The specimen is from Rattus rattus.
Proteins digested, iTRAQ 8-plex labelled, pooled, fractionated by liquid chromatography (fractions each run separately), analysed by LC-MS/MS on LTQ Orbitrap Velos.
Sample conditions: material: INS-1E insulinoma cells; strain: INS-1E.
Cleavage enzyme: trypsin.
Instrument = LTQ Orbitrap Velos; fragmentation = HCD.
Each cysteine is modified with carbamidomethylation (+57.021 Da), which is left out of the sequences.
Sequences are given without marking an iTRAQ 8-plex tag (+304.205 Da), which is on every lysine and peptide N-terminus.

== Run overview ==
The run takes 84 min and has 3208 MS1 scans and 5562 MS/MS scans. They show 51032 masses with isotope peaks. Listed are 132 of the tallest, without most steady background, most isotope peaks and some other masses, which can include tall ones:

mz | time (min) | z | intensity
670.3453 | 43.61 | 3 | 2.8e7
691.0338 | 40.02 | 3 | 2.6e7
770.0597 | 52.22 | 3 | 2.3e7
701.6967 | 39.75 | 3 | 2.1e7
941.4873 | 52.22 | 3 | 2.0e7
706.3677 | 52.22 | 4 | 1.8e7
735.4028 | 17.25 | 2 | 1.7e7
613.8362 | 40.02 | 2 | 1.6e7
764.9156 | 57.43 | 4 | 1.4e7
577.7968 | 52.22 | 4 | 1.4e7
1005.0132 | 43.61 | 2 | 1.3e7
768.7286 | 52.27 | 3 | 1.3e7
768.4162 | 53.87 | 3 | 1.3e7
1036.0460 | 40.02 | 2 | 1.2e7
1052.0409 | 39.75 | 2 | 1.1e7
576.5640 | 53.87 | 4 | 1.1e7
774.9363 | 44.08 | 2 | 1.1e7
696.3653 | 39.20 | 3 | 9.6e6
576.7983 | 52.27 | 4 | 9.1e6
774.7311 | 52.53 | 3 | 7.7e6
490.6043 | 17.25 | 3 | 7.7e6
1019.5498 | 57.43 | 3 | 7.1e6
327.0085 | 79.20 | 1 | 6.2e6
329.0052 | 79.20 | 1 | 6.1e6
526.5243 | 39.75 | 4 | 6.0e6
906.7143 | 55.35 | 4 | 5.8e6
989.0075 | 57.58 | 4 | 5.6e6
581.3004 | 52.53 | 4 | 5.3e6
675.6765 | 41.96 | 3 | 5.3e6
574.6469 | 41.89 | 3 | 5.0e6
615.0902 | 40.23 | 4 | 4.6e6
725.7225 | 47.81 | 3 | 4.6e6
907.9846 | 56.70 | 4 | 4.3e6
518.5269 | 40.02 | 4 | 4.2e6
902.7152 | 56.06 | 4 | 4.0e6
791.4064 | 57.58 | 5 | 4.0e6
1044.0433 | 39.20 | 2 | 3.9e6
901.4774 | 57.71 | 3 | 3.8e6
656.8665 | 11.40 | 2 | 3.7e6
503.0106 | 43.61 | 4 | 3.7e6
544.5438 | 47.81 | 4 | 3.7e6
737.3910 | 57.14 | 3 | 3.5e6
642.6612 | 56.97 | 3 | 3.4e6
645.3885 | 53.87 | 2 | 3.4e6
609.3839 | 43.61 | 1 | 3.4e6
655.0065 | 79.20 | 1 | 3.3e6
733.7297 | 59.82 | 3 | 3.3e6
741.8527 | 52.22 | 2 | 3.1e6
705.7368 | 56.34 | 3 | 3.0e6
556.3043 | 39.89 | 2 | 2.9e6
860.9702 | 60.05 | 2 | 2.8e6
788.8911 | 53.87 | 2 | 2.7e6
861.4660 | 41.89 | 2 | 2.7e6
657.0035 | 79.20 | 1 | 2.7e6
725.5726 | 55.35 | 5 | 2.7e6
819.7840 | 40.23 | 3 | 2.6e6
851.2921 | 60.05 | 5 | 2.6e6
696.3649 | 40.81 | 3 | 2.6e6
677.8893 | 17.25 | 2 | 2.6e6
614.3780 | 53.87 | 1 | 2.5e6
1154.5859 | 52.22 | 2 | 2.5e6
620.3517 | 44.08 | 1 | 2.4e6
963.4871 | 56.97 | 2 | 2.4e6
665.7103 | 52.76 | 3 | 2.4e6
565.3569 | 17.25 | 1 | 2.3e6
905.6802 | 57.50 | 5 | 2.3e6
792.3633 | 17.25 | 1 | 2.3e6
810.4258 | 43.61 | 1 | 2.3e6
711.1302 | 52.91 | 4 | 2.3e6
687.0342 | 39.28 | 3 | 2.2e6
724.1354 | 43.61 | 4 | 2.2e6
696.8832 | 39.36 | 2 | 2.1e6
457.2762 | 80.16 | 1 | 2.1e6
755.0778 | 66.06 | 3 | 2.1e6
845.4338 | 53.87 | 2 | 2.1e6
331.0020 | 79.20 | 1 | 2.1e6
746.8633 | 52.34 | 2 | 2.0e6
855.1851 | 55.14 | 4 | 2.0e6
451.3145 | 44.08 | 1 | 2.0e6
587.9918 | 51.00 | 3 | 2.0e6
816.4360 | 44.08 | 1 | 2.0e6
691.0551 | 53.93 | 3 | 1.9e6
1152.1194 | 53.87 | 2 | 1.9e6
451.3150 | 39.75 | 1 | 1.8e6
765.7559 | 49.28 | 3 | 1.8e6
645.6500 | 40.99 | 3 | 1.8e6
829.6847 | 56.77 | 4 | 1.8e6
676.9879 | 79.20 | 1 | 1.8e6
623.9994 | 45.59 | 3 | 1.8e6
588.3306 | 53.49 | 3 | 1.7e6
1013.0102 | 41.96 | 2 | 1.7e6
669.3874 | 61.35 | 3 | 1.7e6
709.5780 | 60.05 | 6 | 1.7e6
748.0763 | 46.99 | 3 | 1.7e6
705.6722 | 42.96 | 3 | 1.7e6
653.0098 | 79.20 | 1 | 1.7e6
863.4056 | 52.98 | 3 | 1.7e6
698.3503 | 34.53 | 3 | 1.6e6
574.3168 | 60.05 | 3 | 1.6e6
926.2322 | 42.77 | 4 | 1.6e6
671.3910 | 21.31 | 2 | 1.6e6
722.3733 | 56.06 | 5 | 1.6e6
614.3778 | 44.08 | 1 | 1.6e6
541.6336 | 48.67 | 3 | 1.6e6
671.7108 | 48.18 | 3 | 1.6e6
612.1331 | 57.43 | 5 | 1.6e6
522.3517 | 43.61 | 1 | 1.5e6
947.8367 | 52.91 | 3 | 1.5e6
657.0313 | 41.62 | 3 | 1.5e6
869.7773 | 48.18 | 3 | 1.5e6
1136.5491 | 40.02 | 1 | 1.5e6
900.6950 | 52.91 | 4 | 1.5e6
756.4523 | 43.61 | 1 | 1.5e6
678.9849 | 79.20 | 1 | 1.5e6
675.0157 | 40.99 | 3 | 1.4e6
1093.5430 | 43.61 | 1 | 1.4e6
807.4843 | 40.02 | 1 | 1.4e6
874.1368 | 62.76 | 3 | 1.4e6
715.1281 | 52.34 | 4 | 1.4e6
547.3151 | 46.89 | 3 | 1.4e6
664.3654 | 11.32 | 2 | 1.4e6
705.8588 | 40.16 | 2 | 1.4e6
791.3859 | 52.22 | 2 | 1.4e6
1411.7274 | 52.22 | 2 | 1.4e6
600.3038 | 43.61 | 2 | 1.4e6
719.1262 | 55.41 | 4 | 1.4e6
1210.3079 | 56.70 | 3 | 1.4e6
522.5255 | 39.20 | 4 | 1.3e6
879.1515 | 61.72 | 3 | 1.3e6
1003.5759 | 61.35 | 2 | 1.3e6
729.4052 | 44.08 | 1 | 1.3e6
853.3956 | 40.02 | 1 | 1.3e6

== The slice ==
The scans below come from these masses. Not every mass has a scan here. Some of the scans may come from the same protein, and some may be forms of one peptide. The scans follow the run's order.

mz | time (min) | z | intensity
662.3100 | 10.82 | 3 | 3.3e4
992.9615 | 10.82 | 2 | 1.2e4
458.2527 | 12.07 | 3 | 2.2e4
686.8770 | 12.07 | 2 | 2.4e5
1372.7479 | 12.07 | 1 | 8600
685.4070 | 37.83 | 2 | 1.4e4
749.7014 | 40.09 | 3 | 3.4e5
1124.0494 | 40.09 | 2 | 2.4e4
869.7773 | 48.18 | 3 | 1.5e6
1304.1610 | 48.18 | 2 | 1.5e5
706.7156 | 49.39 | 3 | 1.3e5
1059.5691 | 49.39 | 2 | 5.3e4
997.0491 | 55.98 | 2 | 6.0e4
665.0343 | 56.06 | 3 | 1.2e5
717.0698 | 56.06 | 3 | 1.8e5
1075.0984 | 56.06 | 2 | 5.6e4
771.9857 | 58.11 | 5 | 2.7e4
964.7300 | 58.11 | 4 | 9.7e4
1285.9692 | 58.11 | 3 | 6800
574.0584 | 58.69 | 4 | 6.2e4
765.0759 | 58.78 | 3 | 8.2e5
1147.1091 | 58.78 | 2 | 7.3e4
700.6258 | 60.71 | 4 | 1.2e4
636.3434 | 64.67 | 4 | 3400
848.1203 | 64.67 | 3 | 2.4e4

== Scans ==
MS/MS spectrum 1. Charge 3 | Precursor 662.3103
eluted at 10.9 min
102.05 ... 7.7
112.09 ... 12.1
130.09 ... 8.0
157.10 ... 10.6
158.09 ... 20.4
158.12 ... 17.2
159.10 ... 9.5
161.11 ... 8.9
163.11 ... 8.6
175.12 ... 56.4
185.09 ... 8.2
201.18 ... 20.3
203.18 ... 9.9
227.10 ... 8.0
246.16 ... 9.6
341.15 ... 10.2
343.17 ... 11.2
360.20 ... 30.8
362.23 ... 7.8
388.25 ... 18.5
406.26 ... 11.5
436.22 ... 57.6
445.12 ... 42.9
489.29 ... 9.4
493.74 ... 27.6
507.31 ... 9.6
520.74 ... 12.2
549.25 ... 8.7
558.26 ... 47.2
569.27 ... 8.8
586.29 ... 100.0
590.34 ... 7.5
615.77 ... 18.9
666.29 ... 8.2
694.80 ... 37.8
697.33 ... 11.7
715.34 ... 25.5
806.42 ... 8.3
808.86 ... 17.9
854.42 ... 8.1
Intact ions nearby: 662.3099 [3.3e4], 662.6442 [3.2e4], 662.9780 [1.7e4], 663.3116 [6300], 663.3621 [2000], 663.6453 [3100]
Sequences that fit:
* TTM[Oxidation]TDEDREPENAR (0.99)
Protein: AT-rich interactive domain-containing protein 3 (Arid3a, B5DEX9, Rattus norvegicus)
Annotated peaks:
- y5, 586.29
- y7 2+, 436.22
- y1, 175.12
- y9 2+, 558.26
- y3, 360.20
- y8 2+, 493.74
- y6, 715.34
- y1-NH3, 158.09
- y10 2+, 615.77
- imm. R-NH3, 112.09
- y6-H2O, 697.33
- b1, 406.26
- y3-NH3, 343.17
- int. PEN, 341.15
- y2, 246.16
- b2, 507.31
- y5-NH3, 569.27
- y9-H2O 2+, 549.25
- b5-CH4SO, 806.42
- y11 2+, 666.29
- y7-NH3, 854.42
- int. EP, 227.10
- imm. E, 102.05
- b3-CH4SO, 590.34

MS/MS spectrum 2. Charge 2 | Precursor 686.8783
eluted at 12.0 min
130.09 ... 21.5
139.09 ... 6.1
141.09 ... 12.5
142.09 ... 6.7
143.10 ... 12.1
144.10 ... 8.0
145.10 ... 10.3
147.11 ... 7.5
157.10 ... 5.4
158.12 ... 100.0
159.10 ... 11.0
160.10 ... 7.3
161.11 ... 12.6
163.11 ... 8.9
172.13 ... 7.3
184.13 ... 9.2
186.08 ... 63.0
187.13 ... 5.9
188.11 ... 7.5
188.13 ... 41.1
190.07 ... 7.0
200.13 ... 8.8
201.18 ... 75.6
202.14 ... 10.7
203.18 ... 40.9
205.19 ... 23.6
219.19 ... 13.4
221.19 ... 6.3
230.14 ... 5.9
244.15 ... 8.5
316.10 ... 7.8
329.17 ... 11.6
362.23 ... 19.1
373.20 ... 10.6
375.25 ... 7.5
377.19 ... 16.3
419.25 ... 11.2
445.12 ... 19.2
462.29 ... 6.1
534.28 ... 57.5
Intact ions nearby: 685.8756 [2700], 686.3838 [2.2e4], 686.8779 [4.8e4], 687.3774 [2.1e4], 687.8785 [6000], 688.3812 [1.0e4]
Sequences that fit:
* GGDVSDSK (0.90)
Protein: Nuclear factor NF-kappa-B p100 subunit (Nfkb2, A0A8I6G6F3, Rattus norvegicus)
Annotated peaks:
- b3, 534.28
- b1, 362.23
- b2, 419.25

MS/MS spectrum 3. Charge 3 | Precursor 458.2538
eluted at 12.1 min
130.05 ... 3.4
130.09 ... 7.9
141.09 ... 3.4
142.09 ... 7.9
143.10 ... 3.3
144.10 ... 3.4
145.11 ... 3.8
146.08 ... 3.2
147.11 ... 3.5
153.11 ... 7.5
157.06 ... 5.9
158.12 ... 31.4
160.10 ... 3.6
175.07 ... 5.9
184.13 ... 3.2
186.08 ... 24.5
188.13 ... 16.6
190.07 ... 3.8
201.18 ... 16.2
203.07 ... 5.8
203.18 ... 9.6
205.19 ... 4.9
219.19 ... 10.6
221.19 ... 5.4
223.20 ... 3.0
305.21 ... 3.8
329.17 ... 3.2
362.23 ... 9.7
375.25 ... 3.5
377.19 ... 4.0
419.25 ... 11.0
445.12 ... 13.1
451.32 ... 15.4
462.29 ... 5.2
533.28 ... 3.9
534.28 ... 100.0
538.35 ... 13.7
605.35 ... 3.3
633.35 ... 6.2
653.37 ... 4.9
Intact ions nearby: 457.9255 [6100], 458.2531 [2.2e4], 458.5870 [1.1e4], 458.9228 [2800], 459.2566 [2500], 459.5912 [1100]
The same neutral mass as scan 2, at another charge and at about the same time. Shared peaks include scan 2's b1, b2 and b3.
Sequences that fit:
* GGDVSDSK (0.99)
Protein: Nuclear factor NF-kappa-B p100 subunit (Nfkb2, A0A8I6G6F3, Rattus norvegicus)
Annotated peaks:
- b3, 534.28
- y1, 451.32
- y2, 538.35
- b2, 419.25
- b1, 362.23
- b4, 633.35
- int. SD-CO, 175.07
- int. SD, 203.07
- y3, 653.37
- whole tag, 305.21
- a4, 605.35

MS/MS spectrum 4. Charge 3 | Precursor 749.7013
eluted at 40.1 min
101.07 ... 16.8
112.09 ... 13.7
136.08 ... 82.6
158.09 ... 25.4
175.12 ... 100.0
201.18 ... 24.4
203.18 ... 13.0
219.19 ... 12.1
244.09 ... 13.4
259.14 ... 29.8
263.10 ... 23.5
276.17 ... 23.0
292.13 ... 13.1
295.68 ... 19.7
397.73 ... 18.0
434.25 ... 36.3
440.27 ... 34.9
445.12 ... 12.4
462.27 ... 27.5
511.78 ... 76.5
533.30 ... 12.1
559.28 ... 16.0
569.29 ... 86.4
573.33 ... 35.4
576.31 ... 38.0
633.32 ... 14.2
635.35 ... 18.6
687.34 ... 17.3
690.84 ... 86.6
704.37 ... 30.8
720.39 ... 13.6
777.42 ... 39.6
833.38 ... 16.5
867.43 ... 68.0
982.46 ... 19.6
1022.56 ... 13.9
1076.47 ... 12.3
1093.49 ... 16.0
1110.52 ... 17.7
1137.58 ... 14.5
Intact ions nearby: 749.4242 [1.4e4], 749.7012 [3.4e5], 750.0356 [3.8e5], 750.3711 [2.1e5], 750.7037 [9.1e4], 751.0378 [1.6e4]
Sequences that fit:
* ERFGIDDQDYQNSVTR (0.99)
Protein: Phosphatidylinositol 5-phosphate 4-kinase type-2 beta (Pip4k2b, O88377, Rattus norvegicus)
Annotated peaks:
- y1, 175.12
- b9 2+, 690.84
- b7 2+, 569.29
- imm. Y, 136.08
- b6 2+, 511.78
- y7, 867.43
- b4-NH3, 777.42
- y5, 576.31
- b1, 434.25
- b2-NH3, 573.33
- y6, 704.37
- y2-NH3, 259.14
- y4, 462.27
- y1-NH3, 158.09
- y2, 276.17
- b2 2+, 295.68
- y8, 982.46
- b4 2+, 397.73
- y9, 1110.52
- y6-NH3, 687.34
- imm. Q, 101.07
- y5-NH3, 559.28
- y9-NH3, 1093.49
- b7, 1137.58
- b8 2+, 633.32
- b6, 1022.56
- imm. R-NH3, 112.09
- b3-NH3, 720.39
- int. DQ, 244.09
- int. YQ, 292.13

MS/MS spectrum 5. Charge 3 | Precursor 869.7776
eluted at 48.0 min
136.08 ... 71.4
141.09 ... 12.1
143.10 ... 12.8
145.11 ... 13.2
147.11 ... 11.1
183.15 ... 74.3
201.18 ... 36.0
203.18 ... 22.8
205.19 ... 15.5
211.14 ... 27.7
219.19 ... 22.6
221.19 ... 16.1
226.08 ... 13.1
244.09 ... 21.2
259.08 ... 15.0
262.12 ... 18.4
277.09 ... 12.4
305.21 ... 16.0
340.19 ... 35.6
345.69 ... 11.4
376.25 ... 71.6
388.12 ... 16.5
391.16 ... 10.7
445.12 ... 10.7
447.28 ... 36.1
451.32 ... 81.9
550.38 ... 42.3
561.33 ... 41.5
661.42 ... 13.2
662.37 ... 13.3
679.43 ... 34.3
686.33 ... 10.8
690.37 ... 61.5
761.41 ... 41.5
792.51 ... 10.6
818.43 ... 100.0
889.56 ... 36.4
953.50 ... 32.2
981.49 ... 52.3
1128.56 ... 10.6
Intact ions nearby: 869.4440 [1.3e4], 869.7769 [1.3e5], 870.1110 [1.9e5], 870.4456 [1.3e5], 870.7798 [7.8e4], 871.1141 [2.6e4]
Sequences that fit:
* AANEAGYFNEEM[Oxidation]APIEVK (0.99)
Protein: 3-ketoacyl-CoA thiolase, mitochondrial (Acaa2, P13437, Rattus norvegicus)
Annotated peaks:
- b6, 818.43
- y1, 451.32
- int. PI-CO, 183.15
- b1, 376.25
- imm. Y, 136.08
- b4, 690.37
- b7, 981.49
- y2, 550.38
- b3, 561.33
- b5, 761.41
- y5, 889.56
- b2, 447.28
- int. PIE, 340.19
- y3, 679.43
- a7, 953.50
- int. PI, 211.14
- int. NE, 244.09
- int. FN, 262.12
- whole tag, 305.21
- int. EM[Oxidation]-H2O, 259.08
- a4, 662.37
- y3-H2O, 661.42
- int. NE-H2O, 226.08
- int. EM[Oxidation], 277.09
- int. FNE, 391.16
- b8, 1128.56
- y4, 792.51

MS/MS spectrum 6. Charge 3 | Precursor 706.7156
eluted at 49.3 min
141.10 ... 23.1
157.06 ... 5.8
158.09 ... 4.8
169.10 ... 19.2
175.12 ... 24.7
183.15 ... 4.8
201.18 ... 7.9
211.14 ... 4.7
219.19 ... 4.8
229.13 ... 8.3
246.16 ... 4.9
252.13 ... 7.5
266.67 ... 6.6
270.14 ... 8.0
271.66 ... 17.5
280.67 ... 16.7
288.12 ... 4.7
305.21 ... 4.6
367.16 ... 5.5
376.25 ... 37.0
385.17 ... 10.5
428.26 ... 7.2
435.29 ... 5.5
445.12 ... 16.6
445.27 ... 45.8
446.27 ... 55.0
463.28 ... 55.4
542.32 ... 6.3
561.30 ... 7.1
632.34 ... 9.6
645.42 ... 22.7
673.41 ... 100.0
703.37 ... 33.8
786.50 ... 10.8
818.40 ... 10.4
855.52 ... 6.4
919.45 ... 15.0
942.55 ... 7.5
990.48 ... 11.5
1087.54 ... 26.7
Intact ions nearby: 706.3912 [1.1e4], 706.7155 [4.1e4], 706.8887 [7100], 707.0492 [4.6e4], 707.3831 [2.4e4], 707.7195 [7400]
Sequences that fit:
* ASPLLSSAPATDAADSIAR (0.99)
Protein: Leucine rich repeats and calponin homology domain containing 3 (Lrch3, D3ZWD1, Rattus norvegicus)
Annotated peaks:
- b4, 673.41
- b2, 463.28
- y4, 446.27
- b2-H2O, 445.27
- b1, 376.25
- y7, 703.37
- y11, 1087.54
- y1, 175.12
- int. AP-CO, 141.10
- a4, 645.42
- int. AP, 169.10
- y9, 919.45
- y10, 990.48
- b5, 786.50
- int. PATD, 385.17
- y8, 818.40
- y6, 632.34
- y2-NH3, 229.13
- int. PAT, 270.14
- int. PAT-H2O, 252.13
- b7-H2O, 942.55
- y4-H2O, 428.26
- y5, 561.30
- b6-H2O, 855.52
- b3-H2O, 542.32
- a2, 435.29
- y2, 246.16
- int. PL-CO, 183.15
- y1-NH3, 158.09
- int. ATD, 288.12
- int. PL, 211.14
- whole tag, 305.21

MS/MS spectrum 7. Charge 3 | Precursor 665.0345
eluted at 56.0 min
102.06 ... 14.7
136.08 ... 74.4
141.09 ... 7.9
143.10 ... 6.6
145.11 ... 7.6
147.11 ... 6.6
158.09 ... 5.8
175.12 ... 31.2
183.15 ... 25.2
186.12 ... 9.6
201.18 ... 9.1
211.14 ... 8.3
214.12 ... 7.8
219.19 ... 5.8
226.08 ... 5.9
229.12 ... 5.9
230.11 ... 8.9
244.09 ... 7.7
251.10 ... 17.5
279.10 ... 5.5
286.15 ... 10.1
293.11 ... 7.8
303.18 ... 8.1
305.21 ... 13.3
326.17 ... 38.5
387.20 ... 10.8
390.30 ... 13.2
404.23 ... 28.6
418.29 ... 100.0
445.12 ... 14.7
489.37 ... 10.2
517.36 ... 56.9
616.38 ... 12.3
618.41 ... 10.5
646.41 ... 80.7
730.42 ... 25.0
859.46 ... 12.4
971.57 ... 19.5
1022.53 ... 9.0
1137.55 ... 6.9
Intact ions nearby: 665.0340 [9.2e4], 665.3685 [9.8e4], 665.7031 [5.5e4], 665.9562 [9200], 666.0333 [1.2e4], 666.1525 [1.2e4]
Sequences that fit:
* LVEPLDYENVITQR (0.99)
Protein: Dedicator of cytokinesis 11 (Dock11, A0A0G2JV16, Rattus norvegicus)
Annotated peaks:
- b1, 418.29
- b3, 646.41
- imm. Y, 136.08
- int. VEP, 326.17
- y1, 175.12
- y3, 404.23
- int. PL-CO, 183.15
- y6, 730.42
- b6, 971.57
- int. DY-CO, 251.10
- imm. E, 102.06
- whole tag, 305.21
- a1, 390.30
- y7, 859.46
- y5, 616.38
- y3-NH3, 387.20
- a3, 618.41
- a2, 489.37
- y2-NH3, 286.15
- int. NV-CO, 186.12
- y8, 1022.53
- int. TQ, 230.11
- int. PL, 211.14
- y2, 303.18
- int. NV, 214.12
- int. YE, 293.11
- int. EN, 244.09
- y9, 1137.55
- int. VE, 229.12
- int. EN-H2O, 226.08
- y1-NH3, 158.09
- int. DY, 279.10

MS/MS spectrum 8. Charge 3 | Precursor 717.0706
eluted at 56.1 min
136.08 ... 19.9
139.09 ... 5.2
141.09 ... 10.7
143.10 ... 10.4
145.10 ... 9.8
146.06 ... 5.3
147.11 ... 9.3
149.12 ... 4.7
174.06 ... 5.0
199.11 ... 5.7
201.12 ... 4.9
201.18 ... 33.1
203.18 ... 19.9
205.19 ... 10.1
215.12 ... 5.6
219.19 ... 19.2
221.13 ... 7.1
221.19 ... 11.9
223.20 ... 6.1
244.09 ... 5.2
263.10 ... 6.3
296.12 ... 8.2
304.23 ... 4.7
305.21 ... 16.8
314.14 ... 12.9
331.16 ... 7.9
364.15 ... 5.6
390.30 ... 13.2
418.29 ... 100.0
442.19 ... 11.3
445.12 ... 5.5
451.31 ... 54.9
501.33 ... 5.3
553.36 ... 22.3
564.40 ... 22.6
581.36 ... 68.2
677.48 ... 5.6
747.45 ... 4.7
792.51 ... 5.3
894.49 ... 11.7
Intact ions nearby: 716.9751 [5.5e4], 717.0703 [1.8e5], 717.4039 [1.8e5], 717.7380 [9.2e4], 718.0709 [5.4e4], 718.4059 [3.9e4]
Sequences that fit:
* LYPTDQSTFDLLK (0.99)
Protein: Glucocorticoid receptor (Nr3c1, P06536, Rattus norvegicus)
Annotated peaks:
- b1, 418.29
- b2, 581.36
- y1, 451.31
- y2, 564.40
- a2, 553.36
- imm. Y, 136.08
- whole tag, 305.21
- a1, 390.30
- int. PTD, 314.14
- b5, 894.49
- int. PTDQ, 442.19
- int. PTD-H2O, 296.12
- int. FD, 263.10
- int. PT, 199.11
- y3, 677.48
- int. TFD, 364.15
- y4, 792.51
- int. DQ, 244.09

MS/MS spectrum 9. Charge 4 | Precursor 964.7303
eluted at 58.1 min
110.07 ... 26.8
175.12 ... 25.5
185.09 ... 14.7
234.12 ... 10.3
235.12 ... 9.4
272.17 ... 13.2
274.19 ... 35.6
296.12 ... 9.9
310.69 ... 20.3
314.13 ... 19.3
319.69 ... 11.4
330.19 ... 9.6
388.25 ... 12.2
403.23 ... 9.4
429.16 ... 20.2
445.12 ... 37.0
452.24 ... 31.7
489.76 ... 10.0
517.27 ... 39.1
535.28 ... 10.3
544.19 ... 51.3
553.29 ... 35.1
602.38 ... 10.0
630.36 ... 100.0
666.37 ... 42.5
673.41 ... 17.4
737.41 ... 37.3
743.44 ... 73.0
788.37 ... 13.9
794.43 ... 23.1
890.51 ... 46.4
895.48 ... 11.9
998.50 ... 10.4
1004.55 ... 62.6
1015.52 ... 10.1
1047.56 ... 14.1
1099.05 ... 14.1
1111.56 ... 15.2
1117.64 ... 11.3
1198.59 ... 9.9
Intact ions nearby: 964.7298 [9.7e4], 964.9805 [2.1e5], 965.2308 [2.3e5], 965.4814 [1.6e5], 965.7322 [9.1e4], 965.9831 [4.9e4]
Sequences that fit:
* M[Oxidation]TIAGTTDSPTDVTHHPIPSEDDINFILNEVR (0.99)
Protein: Glycerol-3-phosphate dehydrogenase, mitochondrial (Gpd2, P35571, Rattus norvegicus)
Annotated peaks:
- y5, 630.36
- y6, 743.44
- y8, 1004.55
- int. PSEDD, 544.19
- y7, 890.51
- b3, 666.37
- y4, 517.27
- b4, 737.41
- y2, 274.19
- b2, 553.29
- b1, 452.24
- imm. H, 110.07
- y1, 175.12
- b5, 794.43
- int. PSED, 429.16
- int. PTD, 314.13
- b4-CH4SO, 673.41
- b8, 1111.56
- int. SP, 185.09
- b8-CH4SO, 1047.56
- b6, 895.48
- y9, 1117.64
- b2-H2O, 535.28
- b3-CH4SO, 602.38
- int. PTD-H2O, 296.12
- b9, 1198.59
- y3, 403.23
- int. HP, 235.12

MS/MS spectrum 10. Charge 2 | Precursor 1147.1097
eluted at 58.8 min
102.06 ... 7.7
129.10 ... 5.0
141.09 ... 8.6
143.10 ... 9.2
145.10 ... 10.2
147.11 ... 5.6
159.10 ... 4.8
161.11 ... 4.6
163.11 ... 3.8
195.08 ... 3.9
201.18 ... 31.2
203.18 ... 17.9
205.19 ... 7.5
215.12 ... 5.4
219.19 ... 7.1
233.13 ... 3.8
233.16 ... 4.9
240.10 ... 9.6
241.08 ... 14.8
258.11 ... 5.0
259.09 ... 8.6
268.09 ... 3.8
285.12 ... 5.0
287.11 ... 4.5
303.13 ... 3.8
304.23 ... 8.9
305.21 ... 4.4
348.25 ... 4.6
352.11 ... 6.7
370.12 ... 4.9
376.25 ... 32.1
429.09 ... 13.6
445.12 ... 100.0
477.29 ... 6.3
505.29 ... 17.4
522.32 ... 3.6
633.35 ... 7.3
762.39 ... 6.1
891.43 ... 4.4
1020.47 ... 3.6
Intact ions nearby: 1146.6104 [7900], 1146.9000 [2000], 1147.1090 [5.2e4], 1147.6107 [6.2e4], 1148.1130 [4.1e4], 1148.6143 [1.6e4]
Sequences that fit:
* AEQEEEFISNTLFK (0.90)
Protein: Coiled-coil domain containing 6 (Ccdc6, D4AEK9, Rattus norvegicus)
Annotated peaks:
- b1, 376.25
- b2, 505.29
- imm. E, 102.06
- b3, 633.35
- a2, 477.29
- b4, 762.39
- a1, 348.25
- b5, 891.43
- whole tag, 305.21
- b6, 1020.47

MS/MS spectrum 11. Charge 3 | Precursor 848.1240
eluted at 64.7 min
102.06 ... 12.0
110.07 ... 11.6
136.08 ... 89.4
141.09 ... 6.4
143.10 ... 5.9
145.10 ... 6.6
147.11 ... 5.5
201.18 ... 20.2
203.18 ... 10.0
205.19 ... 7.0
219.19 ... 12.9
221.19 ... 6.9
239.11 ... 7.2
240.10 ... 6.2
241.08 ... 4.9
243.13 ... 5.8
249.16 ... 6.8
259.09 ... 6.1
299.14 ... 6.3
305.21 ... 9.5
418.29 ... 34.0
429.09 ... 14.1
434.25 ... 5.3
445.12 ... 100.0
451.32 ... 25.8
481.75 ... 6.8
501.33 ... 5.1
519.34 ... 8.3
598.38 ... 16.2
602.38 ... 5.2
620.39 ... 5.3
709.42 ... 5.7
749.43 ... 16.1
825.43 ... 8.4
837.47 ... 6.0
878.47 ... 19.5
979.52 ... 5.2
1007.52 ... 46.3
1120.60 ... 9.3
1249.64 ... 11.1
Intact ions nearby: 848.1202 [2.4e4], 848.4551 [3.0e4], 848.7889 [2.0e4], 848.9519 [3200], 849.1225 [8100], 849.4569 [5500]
Sequences that fit:
* ITTEEEIEYYIQQFK (0.99)
Protein: Bifunctional epoxide hydrolase 2 (Ephx2, P80299, Rattus norvegicus)
Annotated peaks:
- imm. Y, 136.08
- b6, 1007.52
- b1, 418.29
- y1, 451.32
- b5, 878.47
- y2, 598.38
- b4, 749.43
- imm. E, 102.06
- b8, 1249.64
- whole tag, 305.21
- b7, 1120.60
- b2, 519.34
- int. EE, 259.09
- y4-NH3, 837.47
- int. EI, 243.13
- y3-NH3, 709.42
- b3, 620.39
- b3-H2O, 602.38
- a6, 979.52
- b2-H2O, 501.33
- int. EE-H2O, 241.08

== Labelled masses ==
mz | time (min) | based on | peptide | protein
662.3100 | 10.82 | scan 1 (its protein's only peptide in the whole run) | TTM[Oxidation]TDEDREPENAR | Arid3a (rests on one peptide)
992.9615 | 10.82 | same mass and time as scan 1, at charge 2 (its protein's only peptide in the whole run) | TTM[Oxidation]TDEDREPENAR | Arid3a (rests on one peptide)
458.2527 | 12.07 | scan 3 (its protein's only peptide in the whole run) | GGDVSDSK | Nfkb2 (rests on one peptide)
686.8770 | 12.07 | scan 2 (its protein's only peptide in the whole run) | GGDVSDSK | Nfkb2 (rests on one peptide)
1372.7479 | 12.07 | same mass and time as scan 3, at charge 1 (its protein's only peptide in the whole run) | GGDVSDSK | Nfkb2 (rests on one peptide)
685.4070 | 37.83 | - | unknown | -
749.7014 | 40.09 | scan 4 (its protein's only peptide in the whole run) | ERFGIDDQDYQNSVTR | Pip4k2b (rests on one peptide)
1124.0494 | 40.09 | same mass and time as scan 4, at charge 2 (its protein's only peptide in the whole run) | ERFGIDDQDYQNSVTR | Pip4k2b (rests on one peptide)
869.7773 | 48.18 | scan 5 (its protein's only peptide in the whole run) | AANEAGYFNEEM[Oxidation]APIEVK | Acaa2 (rests on one peptide)
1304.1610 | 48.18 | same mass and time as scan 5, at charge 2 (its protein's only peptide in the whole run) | AANEAGYFNEEM[Oxidation]APIEVK | Acaa2 (rests on one peptide)
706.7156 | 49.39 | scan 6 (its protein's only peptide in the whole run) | ASPLLSSAPATDAADSIAR | Lrch3 (rests on one peptide)
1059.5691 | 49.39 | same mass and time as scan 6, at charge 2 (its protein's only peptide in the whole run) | ASPLLSSAPATDAADSIAR | Lrch3 (rests on one peptide)
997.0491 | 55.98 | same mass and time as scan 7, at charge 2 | LVEPLDYENVITQR | Dock11
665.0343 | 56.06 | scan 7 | LVEPLDYENVITQR | Dock11
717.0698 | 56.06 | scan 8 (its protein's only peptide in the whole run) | LYPTDQSTFDLLK | Nr3c1 (rests on one peptide)
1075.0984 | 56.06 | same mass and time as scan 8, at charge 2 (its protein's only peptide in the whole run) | LYPTDQSTFDLLK | Nr3c1 (rests on one peptide)
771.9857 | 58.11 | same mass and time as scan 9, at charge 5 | M[Oxidation]TIAGTTDSPTDVTHHPIPSEDDINFILNEVR | Gpd2
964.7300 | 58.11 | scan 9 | M[Oxidation]TIAGTTDSPTDVTHHPIPSEDDINFILNEVR | Gpd2
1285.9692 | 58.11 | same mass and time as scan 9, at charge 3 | M[Oxidation]TIAGTTDSPTDVTHHPIPSEDDINFILNEVR | Gpd2
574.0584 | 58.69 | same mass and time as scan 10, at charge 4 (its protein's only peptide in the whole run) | AEQEEEFISNTLFK | Ccdc6 (rests on one peptide)
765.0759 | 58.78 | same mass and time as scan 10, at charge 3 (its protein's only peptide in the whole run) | AEQEEEFISNTLFK | Ccdc6 (rests on one peptide)
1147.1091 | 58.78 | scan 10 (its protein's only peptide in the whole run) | AEQEEEFISNTLFK | Ccdc6 (rests on one peptide)
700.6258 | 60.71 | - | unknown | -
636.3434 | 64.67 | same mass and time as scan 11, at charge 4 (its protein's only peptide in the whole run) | ITTEEEIEYYIQQFK | Ephx2 (rests on one peptide)
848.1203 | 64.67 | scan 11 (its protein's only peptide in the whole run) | ITTEEEIEYYIQQFK | Ephx2 (rests on one peptide)